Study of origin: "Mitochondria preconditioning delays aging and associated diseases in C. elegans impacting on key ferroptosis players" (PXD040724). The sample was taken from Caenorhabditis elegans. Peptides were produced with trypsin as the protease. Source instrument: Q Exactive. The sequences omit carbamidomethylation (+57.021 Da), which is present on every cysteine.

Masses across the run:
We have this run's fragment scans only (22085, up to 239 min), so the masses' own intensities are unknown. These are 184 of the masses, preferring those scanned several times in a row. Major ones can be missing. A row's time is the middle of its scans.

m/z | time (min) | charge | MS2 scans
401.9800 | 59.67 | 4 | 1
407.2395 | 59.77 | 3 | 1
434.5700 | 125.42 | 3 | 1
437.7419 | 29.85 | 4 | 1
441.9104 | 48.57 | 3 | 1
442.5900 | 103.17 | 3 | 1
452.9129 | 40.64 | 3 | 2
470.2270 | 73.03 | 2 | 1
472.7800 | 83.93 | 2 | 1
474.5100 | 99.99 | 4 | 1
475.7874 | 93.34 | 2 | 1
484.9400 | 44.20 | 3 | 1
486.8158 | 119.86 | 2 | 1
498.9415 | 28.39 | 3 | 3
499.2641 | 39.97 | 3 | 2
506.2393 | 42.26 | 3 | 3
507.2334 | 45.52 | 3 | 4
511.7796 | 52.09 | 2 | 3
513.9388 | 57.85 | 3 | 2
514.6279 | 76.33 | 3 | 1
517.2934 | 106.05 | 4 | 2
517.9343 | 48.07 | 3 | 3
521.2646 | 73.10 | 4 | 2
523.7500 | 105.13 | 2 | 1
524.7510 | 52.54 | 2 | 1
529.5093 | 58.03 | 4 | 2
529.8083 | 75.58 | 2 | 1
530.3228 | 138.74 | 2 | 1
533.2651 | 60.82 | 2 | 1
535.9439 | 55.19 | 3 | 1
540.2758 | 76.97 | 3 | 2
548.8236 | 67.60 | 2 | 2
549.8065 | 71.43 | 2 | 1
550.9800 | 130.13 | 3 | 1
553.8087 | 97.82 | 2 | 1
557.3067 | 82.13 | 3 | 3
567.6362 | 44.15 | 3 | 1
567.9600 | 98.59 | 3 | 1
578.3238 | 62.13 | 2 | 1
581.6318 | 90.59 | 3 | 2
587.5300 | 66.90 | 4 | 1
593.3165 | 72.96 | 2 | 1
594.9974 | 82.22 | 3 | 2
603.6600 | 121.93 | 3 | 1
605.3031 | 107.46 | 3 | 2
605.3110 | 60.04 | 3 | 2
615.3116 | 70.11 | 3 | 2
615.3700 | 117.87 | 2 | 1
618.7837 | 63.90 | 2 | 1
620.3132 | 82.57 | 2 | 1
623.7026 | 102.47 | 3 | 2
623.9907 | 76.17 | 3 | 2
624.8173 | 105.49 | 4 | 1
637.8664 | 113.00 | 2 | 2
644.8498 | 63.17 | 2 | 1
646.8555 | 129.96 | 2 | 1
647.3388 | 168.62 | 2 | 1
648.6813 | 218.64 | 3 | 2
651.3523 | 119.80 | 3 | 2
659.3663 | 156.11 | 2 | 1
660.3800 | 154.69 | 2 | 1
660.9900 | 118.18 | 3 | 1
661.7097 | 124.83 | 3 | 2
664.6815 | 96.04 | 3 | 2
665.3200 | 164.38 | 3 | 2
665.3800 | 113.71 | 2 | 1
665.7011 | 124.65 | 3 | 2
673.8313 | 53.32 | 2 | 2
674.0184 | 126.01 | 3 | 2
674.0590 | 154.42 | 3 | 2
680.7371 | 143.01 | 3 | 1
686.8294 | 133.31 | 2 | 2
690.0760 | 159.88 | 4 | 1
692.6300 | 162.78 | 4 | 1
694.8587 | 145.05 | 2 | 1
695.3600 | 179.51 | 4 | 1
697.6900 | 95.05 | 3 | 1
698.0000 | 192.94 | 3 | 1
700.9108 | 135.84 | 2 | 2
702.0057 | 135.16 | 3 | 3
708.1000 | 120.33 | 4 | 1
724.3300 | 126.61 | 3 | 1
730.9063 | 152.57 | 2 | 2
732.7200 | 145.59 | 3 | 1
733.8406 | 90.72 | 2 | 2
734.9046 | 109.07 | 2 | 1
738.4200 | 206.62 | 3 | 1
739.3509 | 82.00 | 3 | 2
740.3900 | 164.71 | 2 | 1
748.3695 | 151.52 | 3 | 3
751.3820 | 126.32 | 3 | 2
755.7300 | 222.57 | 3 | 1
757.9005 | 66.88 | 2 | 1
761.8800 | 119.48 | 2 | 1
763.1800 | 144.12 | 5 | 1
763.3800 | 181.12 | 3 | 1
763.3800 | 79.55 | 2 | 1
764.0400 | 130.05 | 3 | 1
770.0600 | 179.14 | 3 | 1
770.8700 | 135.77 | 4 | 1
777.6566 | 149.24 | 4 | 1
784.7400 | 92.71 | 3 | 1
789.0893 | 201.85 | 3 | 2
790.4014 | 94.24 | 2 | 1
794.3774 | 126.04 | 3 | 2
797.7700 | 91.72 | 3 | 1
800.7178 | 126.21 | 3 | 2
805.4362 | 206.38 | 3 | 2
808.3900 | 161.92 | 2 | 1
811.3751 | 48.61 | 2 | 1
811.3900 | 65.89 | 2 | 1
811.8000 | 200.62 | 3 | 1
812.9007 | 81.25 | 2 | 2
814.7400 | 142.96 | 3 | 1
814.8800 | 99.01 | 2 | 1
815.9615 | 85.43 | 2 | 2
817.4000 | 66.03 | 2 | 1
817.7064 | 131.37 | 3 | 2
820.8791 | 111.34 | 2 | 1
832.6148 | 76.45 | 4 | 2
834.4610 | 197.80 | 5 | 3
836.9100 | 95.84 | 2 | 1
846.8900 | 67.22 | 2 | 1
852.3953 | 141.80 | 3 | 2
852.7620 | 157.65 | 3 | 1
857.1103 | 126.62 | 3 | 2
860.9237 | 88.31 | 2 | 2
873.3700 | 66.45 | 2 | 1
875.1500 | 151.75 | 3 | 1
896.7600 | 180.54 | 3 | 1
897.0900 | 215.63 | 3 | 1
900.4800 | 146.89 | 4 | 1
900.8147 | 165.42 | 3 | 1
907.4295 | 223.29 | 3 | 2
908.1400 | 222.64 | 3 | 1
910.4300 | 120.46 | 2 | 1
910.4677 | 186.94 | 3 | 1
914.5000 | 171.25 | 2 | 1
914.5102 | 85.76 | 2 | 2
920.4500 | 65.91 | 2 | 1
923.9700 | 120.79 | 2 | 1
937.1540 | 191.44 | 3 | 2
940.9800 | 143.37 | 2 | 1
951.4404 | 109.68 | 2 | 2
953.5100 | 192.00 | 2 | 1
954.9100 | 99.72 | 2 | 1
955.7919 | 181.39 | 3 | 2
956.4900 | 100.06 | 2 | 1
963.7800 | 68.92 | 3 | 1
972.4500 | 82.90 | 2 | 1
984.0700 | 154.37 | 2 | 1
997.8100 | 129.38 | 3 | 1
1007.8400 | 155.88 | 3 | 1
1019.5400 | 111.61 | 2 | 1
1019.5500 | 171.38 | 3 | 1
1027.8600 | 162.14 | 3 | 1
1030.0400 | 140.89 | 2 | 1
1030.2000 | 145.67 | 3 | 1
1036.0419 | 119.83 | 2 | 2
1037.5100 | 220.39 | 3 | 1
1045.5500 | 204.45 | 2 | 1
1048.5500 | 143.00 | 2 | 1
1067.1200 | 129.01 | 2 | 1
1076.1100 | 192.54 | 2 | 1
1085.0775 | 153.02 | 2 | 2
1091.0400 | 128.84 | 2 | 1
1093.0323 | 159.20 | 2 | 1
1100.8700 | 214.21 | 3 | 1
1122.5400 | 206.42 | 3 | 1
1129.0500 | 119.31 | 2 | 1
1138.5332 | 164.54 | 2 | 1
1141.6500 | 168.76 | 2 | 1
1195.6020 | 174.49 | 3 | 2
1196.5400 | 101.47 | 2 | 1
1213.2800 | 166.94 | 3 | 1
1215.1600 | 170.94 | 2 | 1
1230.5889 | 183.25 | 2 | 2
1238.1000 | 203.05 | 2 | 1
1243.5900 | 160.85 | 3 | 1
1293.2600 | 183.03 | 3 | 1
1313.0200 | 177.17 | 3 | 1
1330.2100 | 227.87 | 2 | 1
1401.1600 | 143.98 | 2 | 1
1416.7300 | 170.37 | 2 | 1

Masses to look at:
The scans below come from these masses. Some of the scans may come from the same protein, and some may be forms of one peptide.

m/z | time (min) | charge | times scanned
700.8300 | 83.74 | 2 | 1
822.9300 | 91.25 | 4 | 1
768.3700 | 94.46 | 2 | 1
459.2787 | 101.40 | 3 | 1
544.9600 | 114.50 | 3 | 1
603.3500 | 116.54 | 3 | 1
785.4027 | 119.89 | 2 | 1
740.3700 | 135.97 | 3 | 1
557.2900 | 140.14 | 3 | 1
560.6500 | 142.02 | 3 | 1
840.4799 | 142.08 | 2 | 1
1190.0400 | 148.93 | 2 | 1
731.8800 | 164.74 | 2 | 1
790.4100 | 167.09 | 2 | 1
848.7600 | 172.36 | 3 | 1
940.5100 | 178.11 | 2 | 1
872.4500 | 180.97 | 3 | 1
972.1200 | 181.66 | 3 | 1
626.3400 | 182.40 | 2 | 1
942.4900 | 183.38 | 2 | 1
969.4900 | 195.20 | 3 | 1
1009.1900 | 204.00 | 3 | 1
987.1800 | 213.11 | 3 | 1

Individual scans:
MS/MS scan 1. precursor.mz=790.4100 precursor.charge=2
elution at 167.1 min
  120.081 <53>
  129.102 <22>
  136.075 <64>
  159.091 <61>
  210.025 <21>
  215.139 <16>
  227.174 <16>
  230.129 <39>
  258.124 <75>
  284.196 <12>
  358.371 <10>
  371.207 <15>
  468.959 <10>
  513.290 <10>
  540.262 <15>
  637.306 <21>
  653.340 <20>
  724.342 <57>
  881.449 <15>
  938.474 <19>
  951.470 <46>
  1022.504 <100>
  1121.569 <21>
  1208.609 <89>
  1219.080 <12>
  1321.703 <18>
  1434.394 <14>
Explained peaks: none made
Suggested sequence: no peptide assigned

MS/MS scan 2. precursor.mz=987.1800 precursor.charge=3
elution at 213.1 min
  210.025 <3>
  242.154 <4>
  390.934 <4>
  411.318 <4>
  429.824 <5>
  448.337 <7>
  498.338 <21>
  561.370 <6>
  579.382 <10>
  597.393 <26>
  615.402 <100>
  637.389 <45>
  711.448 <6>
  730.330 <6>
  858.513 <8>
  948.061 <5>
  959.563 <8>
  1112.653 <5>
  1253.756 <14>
Explained peaks:
  498.338 y4+
  711.448 y6+ +NV
  858.513 y7+ +F
  959.563 y8+ +T
  730.330 b12++
Suggested sequence: DLNGFYVDRYSELLSDITFNVPILR
Match probability: 60%
From: Gut esterase 1 (ges-1, Q04457), if the peptide is right

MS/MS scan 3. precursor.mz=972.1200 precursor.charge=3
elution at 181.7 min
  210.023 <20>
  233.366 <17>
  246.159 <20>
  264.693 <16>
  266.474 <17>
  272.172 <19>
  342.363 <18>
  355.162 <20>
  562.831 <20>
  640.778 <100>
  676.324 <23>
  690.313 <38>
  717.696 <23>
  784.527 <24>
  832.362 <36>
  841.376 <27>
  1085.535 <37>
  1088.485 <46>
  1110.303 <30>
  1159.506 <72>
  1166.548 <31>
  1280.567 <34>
Explained peaks:
  1088.485 y8+
  1159.506 y9+ +A
  1280.567 b11+
  640.778 b11++
  690.313 b12++ +V
Suggested sequence: ALHCPTDQLEDVYVLAEQFCTEFK isolated at M+1
Match probability: 60%
From: Spliceosome associated factor 3, U4/U6 recycling protein (sart-3, Q17430), if the peptide is right

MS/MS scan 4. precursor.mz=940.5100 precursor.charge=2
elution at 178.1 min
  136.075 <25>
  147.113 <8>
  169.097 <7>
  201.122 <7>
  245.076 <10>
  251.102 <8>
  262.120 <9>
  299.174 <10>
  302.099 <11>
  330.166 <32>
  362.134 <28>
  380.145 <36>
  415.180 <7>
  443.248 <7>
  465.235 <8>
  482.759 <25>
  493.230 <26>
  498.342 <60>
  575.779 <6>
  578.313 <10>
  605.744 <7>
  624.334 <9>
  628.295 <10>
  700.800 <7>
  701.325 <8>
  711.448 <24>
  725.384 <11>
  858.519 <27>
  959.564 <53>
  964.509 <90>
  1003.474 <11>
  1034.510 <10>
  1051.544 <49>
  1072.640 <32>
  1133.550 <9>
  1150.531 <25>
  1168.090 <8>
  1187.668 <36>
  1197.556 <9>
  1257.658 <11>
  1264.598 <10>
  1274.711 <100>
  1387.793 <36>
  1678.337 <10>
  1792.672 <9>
Explained peaks:
  498.342 y4+
  711.448 y6+ +NV
  858.519 y7+ +F
  959.564 y8+ +T
  1072.640 y9+ +I
  1187.668 y10+ +D
  1274.711 y11+ +S
  1387.793 y12+ +L
  251.102 b2+ +YS
  380.145 b3+ +E
  493.230 b4+ +L
  362.134 b3-H2O+
  465.235 a4+
  201.122 internal-LS
  262.120 internal-FN
  330.166 internal-SEL
  443.248 internal-SELL
  136.075 immonium Y
Suggested sequence: YSELLSDITFNVPILR
Match probability: 99%
From: Gut esterase 1 (ges-1, Q04457)

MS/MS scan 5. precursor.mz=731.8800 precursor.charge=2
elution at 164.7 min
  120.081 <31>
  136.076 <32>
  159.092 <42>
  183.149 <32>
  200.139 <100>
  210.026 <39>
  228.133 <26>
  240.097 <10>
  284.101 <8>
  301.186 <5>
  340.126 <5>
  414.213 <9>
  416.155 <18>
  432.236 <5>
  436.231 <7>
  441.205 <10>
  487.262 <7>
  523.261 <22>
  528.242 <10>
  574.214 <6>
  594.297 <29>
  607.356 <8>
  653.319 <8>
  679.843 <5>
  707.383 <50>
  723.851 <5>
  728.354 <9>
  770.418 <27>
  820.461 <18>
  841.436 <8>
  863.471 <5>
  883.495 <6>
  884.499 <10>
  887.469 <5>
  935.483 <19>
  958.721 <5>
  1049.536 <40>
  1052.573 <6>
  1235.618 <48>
Explained peaks:
  436.231 y4+
  523.261 y5+ +S
  594.297 y6+ +A
  707.383 y7+ +L
  820.461 y8+ +I
  1049.536 y10+ +ND
  1235.618 y11+ +W
  228.133 b2+ +NI
  414.213 b3+ +W
  200.139 a2+
  416.155 internal-WND
  120.081 immonium F
  159.092 immonium W
Suggested sequence: NIWNDILASGFGR
Match probability: 99%
From: Spliceosome associated factor 3, U4/U6 recycling protein (sart-3, Q17430)

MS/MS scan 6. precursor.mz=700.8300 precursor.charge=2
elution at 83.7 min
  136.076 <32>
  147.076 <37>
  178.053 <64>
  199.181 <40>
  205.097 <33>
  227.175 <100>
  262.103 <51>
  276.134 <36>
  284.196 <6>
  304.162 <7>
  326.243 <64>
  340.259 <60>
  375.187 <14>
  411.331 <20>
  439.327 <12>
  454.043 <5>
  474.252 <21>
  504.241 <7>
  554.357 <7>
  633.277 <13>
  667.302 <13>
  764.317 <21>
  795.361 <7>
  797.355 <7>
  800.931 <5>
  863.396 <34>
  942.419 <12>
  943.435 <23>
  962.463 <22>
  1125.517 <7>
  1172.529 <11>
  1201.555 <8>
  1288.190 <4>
Explained peaks:
  504.241 y4+
  633.277 y5+ +E
  764.317 y6+ +M
  863.396 y7+ +V
  962.463 y8+ +V
  1125.517 y9+ +Y
  205.097 b2+ +GF
  276.134 b3+ +A
  136.076 immonium Y
Suggested sequence: GFAYVVMENDQK
Match probability: 99%
From: Spliceosome associated factor 3, U4/U6 recycling protein (sart-3, Q17430)

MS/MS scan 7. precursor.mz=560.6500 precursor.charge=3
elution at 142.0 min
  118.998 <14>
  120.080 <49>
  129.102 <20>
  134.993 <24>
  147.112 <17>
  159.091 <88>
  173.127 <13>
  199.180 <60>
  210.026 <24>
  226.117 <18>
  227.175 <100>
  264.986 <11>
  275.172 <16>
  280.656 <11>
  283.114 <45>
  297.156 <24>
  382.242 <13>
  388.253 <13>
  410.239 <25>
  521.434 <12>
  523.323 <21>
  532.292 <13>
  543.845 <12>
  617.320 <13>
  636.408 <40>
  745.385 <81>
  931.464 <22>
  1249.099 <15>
Explained peaks:
  147.112 y1+ +K
  275.172 y2+ +Q
  388.253 y3+ +I
  617.320 y5+ +ND
  745.385 y7+ +GA
  931.464 y8+ +W
  227.175 b2+ +LL
  636.408 b7+
  129.102 y1-H2O+
  199.180 a2+
  226.117 internal-PAG
  297.156 internal-PAGA
  410.239 internal-PAGAL
  159.091 immonium W
Suggested sequence: LLIPAGALWGANDIQK
Match probability: 90%
From: Aspartate dehydrogenase domain-containing protein (CELE_F17C8.9, C0P278)

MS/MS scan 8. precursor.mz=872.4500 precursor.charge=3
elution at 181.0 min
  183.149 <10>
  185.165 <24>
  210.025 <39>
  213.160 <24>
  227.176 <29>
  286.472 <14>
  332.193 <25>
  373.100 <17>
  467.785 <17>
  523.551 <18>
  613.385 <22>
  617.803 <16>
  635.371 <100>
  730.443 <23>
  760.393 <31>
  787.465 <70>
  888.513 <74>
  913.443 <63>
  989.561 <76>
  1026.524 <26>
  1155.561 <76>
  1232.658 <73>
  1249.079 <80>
Explained peaks:
  730.443 y6+
  787.465 y7+ +G
  888.513 y8+ +T
  989.561 y9+ +T
  1232.658 y11+ +GW
  913.443 b8+
  1026.524 b9+ +I
  1155.561 b10+ +E
  227.176 internal-IL
Suggested sequence: SLHEIFDAIEVQGWTTGTIDILR isolated at M+1
Match probability: 70%
Competing matches: SLHEIFDAIEVQ(deam)GWTTGTIDILR 20%
From: Gut esterase 1 (ges-1, Q04457)

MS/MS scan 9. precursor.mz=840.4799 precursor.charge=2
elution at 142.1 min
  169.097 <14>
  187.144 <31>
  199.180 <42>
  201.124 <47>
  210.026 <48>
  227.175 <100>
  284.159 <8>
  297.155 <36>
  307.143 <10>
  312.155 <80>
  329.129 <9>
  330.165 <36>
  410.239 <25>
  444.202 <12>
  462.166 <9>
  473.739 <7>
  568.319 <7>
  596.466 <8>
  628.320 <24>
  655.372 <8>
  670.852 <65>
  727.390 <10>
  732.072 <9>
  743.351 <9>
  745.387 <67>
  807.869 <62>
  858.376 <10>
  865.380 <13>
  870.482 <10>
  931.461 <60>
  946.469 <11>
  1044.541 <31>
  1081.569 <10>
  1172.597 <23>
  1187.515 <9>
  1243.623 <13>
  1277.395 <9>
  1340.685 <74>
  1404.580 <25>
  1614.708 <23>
The same neutral mass as scan 7, in a different charge state and at about the same time. The peaks in common include that scan's b2+, y7+ and y8+.
Explained peaks:
  745.387 y7+
  931.461 y8+ +W
  1044.541 y9+ +L
  1172.597 y11+ +GA
  1243.623 y12+ +A
  1340.685 y13+ +P
  670.852 y13++
  727.390 y14++ +I
  227.175 b2+ +LL
  199.180 a2+
  169.097 internal-PA
  297.155 internal-PAGA
  410.239 internal-PAGAL
Suggested sequence: LLIPAGALWGANDIQK
Match probability: 90%
From: Aspartate dehydrogenase domain-containing protein (CELE_F17C8.9, C0P278)

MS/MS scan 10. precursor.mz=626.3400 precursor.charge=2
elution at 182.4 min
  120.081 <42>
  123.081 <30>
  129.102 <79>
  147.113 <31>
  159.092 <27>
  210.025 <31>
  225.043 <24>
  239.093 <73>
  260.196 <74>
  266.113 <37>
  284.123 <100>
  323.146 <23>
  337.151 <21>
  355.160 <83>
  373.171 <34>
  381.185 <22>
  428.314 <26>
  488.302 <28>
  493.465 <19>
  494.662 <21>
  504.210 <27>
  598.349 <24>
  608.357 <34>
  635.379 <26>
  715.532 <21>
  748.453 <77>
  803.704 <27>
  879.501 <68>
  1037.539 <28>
Explained peaks:
  147.113 y1+ +K
  260.196 y2+ +L
  488.302 y4+ +LD
  748.453 y6+ +FI
  879.501 y7+ +M
  373.171 b4+
  504.210 b5+ +M
  129.102 y1-H2O+
  284.123 b3-H2O+
  355.160 b4-H2O+
  120.081 immonium F
Suggested sequence: (ac)-ATSAMFILDLK
Match probability: 99%
From: AP-1 complex subunit mu-1-I (unc-101, P35602)

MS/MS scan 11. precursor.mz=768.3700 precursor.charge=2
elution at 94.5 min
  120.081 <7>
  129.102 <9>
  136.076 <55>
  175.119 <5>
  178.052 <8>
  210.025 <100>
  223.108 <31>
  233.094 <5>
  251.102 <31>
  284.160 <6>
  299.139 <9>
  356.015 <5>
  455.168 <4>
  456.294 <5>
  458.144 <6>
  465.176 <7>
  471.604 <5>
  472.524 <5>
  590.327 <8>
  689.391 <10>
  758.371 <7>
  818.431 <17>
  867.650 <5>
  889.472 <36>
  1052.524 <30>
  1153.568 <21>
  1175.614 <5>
Explained peaks: none made
Suggested sequence: unknown

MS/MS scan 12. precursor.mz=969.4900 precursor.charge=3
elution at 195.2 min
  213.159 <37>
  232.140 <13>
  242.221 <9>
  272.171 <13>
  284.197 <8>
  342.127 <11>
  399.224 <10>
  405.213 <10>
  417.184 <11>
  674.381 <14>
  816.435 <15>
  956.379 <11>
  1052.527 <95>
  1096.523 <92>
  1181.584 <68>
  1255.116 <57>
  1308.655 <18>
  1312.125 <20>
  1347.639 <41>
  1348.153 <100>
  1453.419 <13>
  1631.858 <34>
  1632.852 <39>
Explained peaks:
  232.140 y2+ +GR
  674.381 y6+
  1631.858 y14+
  816.435 y14++
  1052.527 y18++
  1312.125 y23++
  1347.639 y24++ +A
  213.159 b2+ +VI
  284.197 b3+ +A
  399.224 b4+ +D
  342.127 internal-PED
  405.213 internal-FGLS
  1632.852 y14+ M+1
Suggested sequence: VIADFGLSPEDMPKVDEEFISEIIGR
Match probability: 90%
From: Gut esterase 1 (ges-1, Q04457)

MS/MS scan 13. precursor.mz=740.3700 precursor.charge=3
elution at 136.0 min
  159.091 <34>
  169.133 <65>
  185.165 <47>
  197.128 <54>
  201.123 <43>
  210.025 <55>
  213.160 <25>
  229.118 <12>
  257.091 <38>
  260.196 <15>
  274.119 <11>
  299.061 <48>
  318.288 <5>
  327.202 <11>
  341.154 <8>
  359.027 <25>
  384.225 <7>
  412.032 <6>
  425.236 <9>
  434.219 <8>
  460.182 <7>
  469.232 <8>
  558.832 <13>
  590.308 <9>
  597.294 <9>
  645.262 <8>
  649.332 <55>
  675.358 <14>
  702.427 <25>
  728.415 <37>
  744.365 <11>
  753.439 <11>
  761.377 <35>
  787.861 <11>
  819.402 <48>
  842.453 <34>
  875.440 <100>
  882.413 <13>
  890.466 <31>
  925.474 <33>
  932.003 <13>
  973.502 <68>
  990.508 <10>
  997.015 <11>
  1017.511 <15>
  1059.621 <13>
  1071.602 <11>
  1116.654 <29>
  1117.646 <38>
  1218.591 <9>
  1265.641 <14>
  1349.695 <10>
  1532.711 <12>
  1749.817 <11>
Explained peaks:
  260.196 y2+ +IK
  728.415 y6+
  842.453 y7+ +N
  1071.602 y9+ +TK
  1349.695 y11+ +FM
  675.358 y11++
  761.377 y13++ +GD
  875.440 y15++ +ID
  973.502 y17++ +PV
  649.332 y17+++
  274.119 b2+ +WS
  425.236 internal-PVID
  159.091 immonium W
Suggested sequence: WSPVIDGDFMTKNPEELIK
Match probability: 90%
From: Gut esterase 1 (ges-1, Q04457)

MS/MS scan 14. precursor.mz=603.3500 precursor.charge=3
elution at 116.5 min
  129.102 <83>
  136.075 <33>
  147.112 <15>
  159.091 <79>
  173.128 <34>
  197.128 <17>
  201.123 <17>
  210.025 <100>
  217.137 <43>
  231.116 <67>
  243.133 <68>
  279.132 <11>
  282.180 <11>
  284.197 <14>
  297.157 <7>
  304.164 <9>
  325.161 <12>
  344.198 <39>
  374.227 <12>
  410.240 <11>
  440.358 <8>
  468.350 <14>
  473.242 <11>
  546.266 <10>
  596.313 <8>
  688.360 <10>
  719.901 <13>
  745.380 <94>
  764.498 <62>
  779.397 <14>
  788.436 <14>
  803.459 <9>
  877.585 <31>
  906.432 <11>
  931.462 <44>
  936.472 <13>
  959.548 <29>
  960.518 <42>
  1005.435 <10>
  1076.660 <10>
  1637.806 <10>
Against scan 7, the neutral mass is about 128.10 Da heavier. Shared peaks include that scan's y1+, y7+ and y8+. Shifted by that mass: scan 7's b7+ to 764.498 (b8+ here).
Explained peaks:
  147.112 y1+ +K
  688.360 y6+
  745.380 y7+ +G
  931.462 y8+ +W
  468.350 b4+
  764.498 b8+
  877.585 b9+ +L
  129.102 y1-H2O+
  440.358 a4+
  282.180 internal-IPA
  297.157 internal-PAGA
  410.240 internal-PAGAL
  596.313 internal-PAGALW
  159.091 immonium W
Suggested sequence: KLLIPAGALWGANDIQK
Match probability: 90%
From: Aspartate dehydrogenase domain-containing protein (CELE_F17C8.9, C0P278)

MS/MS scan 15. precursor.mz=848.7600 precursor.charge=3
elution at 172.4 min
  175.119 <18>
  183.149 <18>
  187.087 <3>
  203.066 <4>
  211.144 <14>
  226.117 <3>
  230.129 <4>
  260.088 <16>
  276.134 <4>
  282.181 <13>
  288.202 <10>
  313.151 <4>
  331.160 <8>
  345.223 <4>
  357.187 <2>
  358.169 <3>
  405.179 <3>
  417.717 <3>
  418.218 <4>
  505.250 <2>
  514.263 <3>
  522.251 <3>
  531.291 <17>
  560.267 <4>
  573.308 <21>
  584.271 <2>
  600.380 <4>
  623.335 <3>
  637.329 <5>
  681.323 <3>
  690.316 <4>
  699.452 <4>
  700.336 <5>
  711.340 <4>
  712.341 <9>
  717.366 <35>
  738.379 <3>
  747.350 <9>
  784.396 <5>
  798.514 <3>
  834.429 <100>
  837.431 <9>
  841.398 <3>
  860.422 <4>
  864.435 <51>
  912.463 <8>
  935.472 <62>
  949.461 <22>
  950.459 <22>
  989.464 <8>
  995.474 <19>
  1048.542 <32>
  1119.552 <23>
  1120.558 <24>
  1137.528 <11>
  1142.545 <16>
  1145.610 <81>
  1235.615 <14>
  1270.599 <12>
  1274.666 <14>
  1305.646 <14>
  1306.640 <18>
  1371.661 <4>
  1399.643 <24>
Explained peaks:
  175.119 y1+ +R
  288.202 y2+ +L
  531.291 y4+ +NE
  717.366 y5+ +W
  864.435 y6+ +F
  935.472 y7+ +A
  1048.542 y8+ +L
  1145.610 y9+ +P
  573.308 y9++
  1274.666 y10+ +E
  203.066 b2+ +SD
  260.088 b3+ +G
  995.474 b10+
  1142.545 b11+ +F
  1270.599 b12+ +Q
  1399.643 b13+ +E
  700.336 b13++
  514.263 y4-NH3+
  1371.661 a13+
  183.149 internal-PL-CO
  211.144 internal-PL
  276.134 internal-FQ
  282.181 internal-PLA
  405.179 internal-FQE
Suggested sequence: SDGVSIEHGLFQEPLAFWNELR
Match probability: 99%
From: Gut esterase 1 (ges-1, Q04457)
Apparently also in the isolation window: NKDFGQGLEFVWAVDPNMFAVR (3+, m/z 847.41): y3+ 345.223, b3+ 358.169, y5+ 623.335, b6+ 690.316, y7+ 834.429, b8+ 860.422, y8+ 949.461, b9+ 989.464, y11+ 1305.646

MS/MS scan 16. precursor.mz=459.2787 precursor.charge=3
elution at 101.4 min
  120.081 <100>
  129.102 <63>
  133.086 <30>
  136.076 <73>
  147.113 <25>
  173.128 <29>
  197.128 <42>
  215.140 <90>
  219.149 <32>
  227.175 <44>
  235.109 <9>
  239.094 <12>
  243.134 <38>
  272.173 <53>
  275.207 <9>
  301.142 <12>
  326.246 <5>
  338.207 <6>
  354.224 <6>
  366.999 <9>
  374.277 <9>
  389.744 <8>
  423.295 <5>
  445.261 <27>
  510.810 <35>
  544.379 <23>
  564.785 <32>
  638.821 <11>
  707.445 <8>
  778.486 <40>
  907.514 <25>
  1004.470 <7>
Explained peaks:
  147.113 y1+ +K
  275.207 y2+ +K
  374.277 y3+ +V
  544.379 y5+ +GI
  707.445 y6+ +Y
  354.224 y6++
  778.486 y7+ +A
  389.744 y7++
  907.514 y8+ +E
  510.810 y9++ +L
  243.134 b2+ +EL
  129.102 y1-H2O+
  445.261 y8-H2O++
  338.207 b3-H2O+
  215.140 a2+
  227.175 internal-LI
  235.109 internal-AY
  136.076 immonium Y
Suggested sequence: ELILEAYGIVKK
Match probability: 99%
From: Regulator of microtubule dynamics protein 1 (CELE_F33H2.6, O62216)

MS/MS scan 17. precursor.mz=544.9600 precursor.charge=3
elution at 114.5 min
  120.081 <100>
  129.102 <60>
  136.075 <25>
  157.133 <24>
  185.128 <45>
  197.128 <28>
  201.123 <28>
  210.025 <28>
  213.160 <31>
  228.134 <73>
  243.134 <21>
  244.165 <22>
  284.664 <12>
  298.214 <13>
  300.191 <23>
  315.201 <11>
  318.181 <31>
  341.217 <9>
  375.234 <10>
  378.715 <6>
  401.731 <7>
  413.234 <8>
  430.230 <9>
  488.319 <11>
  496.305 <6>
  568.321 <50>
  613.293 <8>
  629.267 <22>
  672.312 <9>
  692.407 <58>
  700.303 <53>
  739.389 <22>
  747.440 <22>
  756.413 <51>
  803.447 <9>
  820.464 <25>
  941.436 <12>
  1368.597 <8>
Explained peaks:
  375.234 y3+ +LSR
  488.319 y4+ +L
  692.407 y6+ +FG
  820.464 y7+ +Q
  629.267 b6+
  700.303 b7+ +A
  941.436 b9+ +LQ
  803.447 y7-NH3+
  401.731 y7-H2O++
  739.389 y14-H2O++
  672.312 a7+
  318.181 internal-FGL
  120.081 immonium F
Suggested sequence: HFSAGEALQFGLLSR
Match probability: 90%
From: Delta(3,5)-Delta(2,4)-dienoyl-CoA isomerase, mitochondrial (CELE_F58A6.1, Q20959)

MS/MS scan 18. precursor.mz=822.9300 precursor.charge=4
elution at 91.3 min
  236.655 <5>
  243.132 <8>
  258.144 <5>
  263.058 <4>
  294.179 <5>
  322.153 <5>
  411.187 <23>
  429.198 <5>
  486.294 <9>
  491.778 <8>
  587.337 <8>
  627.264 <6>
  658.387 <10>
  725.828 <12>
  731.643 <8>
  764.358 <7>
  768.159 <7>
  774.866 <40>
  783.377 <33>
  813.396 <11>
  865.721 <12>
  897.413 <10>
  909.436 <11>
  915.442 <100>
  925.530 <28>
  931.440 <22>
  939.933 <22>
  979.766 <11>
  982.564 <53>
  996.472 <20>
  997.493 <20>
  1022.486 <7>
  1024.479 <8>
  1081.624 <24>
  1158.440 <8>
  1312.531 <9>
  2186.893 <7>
Explained peaks: none made
Suggested sequence: not identified

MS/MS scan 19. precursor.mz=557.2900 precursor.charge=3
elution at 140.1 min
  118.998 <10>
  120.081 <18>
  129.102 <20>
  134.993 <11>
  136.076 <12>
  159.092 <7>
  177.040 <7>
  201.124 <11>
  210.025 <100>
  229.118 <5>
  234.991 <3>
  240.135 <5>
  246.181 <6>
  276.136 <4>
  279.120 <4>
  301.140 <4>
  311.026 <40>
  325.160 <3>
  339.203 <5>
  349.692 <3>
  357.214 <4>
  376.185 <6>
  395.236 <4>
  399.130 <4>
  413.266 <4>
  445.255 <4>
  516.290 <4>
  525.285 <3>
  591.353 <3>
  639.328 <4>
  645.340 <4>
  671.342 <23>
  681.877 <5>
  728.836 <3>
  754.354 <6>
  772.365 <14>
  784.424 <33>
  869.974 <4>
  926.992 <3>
Explained peaks:
  246.181 y2+ +VK
  671.342 y5+ +DFY
  784.424 y6+ +L
  357.214 b3+ +EKV
  772.365 b6+ +WND
  129.102 y1-H2O+
  240.135 b2-H2O+
  339.203 b3-H2O+
  525.285 b4-H2O+
  639.328 b5-H2O+
  754.354 b6-H2O+
  376.185 internal-LDF
  120.081 immonium F
  136.076 immonium Y
  159.092 immonium W
Suggested sequence: EKVWNDILDFYVK isolated at M+1
Match probability: 90%
From: Gut esterase 1 (ges-1, Q04457)

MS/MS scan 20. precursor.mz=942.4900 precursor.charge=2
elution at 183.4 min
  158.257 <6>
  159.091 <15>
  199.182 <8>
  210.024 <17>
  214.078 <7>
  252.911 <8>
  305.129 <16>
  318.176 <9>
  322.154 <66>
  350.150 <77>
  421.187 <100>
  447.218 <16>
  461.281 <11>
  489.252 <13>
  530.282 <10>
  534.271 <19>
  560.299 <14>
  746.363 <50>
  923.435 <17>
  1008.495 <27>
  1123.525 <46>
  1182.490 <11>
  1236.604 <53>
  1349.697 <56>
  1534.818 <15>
Explained peaks: none made
Suggested sequence: unidentified

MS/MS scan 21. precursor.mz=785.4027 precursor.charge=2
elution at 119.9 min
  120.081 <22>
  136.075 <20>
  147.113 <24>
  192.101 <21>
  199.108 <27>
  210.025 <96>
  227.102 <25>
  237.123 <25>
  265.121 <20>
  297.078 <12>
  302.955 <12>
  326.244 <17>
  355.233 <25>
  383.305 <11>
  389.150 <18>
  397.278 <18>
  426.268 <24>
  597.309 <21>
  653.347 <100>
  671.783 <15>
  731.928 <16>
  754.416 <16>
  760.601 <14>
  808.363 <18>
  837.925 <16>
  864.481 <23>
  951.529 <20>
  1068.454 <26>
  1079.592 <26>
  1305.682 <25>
Explained peaks:
  147.113 y1+ +K
  951.529 y8+
  1079.592 y9+ +Q
  1305.682 y11+ +PE
  653.347 y11++
  265.121 b2+ +YT
  237.123 a2+
  199.108 internal-TP
  227.102 internal-PE
  120.081 immonium F
  136.075 immonium Y
Suggested sequence: YTPEQSAFVWTIK
Match probability: 90%
From: AP-1 complex subunit mu-1-I (unc-101, P35602)

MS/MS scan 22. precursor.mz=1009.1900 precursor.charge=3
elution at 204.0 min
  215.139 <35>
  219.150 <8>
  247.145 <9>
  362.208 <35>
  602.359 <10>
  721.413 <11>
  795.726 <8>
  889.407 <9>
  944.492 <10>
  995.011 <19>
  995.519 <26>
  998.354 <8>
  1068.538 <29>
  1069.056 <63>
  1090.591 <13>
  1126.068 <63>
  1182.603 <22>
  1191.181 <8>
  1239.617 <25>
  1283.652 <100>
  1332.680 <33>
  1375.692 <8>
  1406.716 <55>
Explained peaks:
  602.359 y6+
  721.413 y13++
  944.492 y17++
  995.011 y18++ +T
  1068.538 y19++ +F
  1126.068 y20++ +D
  1182.603 y21++ +L
  1332.680 y24++ +VSN
  215.139 b2+ +TI
  362.208 b3+ +F
  1239.617 b11+
  219.150 internal-FV-CO
  247.145 internal-FV
  995.519 y18++ M+1
Suggested sequence: TIFVSNLDFTTTEDEIRQAIEGVASIR
Match probability: 90%
From: Spliceosome associated factor 3, U4/U6 recycling protein (sart-3, Q17430)

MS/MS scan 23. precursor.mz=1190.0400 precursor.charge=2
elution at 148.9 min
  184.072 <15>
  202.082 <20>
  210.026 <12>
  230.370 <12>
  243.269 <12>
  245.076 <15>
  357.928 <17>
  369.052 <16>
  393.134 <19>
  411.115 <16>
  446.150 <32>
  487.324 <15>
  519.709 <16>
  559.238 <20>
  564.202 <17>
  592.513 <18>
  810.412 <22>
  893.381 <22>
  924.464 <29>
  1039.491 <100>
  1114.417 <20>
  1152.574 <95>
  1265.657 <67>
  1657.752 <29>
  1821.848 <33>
Explained peaks:
  487.324 y4+
  810.412 y6+ +CY
  924.464 y7+ +N
  1039.491 y8+ +D
  1152.574 y9+ +I
  1265.657 y10+ +L
  202.082 b2+ +NS
  446.150 b4+ +DE
  559.238 b5+ +L
  1114.417 b9+
  184.072 b2-H2O+
  245.076 internal-DE
Suggested sequence: NSDELYDNYLIDNCYNILK
Match probability: 99%
From: Regulator of microtubule dynamics protein 1 (CELE_F33H2.6, O62216)

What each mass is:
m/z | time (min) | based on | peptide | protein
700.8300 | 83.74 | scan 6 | GFAYVVMENDQK | sart-3
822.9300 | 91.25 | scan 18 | no label | -
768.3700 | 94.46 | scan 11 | no label | -
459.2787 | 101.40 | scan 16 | ELILEAYGIVKK | Regulator of microtubule dynamics protein 1 (O62216)
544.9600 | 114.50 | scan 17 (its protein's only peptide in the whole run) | HFSAGEALQFGLLSR | Delta(3,5)-Delta(2,4)-dienoyl-CoA isomerase, mitochondrial (Q20959) (rests on one peptide)
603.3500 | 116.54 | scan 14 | KLLIPAGALWGANDIQK | Aspartate dehydrogenase domain-containing protein (C0P278)
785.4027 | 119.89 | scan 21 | YTPEQSAFVWTIK | unc-101
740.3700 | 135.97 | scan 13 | WSPVIDGDFMTKNPEELIK | ges-1
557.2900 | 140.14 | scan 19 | EKVWNDILDFYVK isolated at M+1 | ges-1
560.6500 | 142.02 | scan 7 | LLIPAGALWGANDIQK | Aspartate dehydrogenase domain-containing protein (C0P278)
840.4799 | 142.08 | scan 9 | LLIPAGALWGANDIQK | Aspartate dehydrogenase domain-containing protein (C0P278)
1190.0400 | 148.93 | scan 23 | NSDELYDNYLIDNCYNILK | Regulator of microtubule dynamics protein 1 (O62216)
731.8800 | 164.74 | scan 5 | NIWNDILASGFGR | sart-3
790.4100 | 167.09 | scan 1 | no label | -
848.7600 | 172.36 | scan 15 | SDGVSIEHGLFQEPLAFWNELR | ges-1
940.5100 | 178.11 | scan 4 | YSELLSDITFNVPILR | ges-1
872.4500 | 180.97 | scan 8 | SLHEIFDAIEVQGWTTGTIDILR isolated at M+1 (uncertain) | ges-1
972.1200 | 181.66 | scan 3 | ALHCPTDQLEDVYVLAEQFCTEFK isolated at M+1 (uncertain) | sart-3, if the peptide is right
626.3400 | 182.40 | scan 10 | (ac)-ATSAMFILDLK | unc-101
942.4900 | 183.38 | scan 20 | no label | -
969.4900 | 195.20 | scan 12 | VIADFGLSPEDMPKVDEEFISEIIGR | ges-1
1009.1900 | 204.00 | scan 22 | TIFVSNLDFTTTEDEIRQAIEGVASIR | sart-3
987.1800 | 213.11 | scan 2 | DLNGFYVDRYSELLSDITFNVPILR (uncertain) | ges-1, if the peptide is right

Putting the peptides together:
- Scans 4, 8, 12, 13, 15 and 19: 6 peptides of Gut esterase 1 (ges-1, Q04457). These scans cover residues 263-304, 331-356, 369-381, 399-414 and 518-539 of its 562 residues. Scan 2 may belong here too.
- Scans 5, 6 and 22: 3 peptides of Spliceosome associated factor 3, U4/U6 recycling protein (sart-3, Q17430). These scans cover residues 425-437, 594-620 and 633-644 of its 836 residues. Scan 3 may belong here too.
- Scans 7, 9 and 14: 2 peptides of Aspartate dehydrogenase domain-containing protein (CELE_F17C8.9, C0P278). These scans cover residues 110-126 of its 271 residues.
- Scans 10 and 21: 2 peptides of AP-1 complex subunit mu-1-I (unc-101, P35602). These scans cover residues 2-12 and 333-345 of its 422 residues.
- Scans 16 and 23: 2 peptides of Regulator of microtubule dynamics protein 1 (CELE_F33H2.6, O62216). These scans cover residues 71-89 and 122-133 of its 301 residues.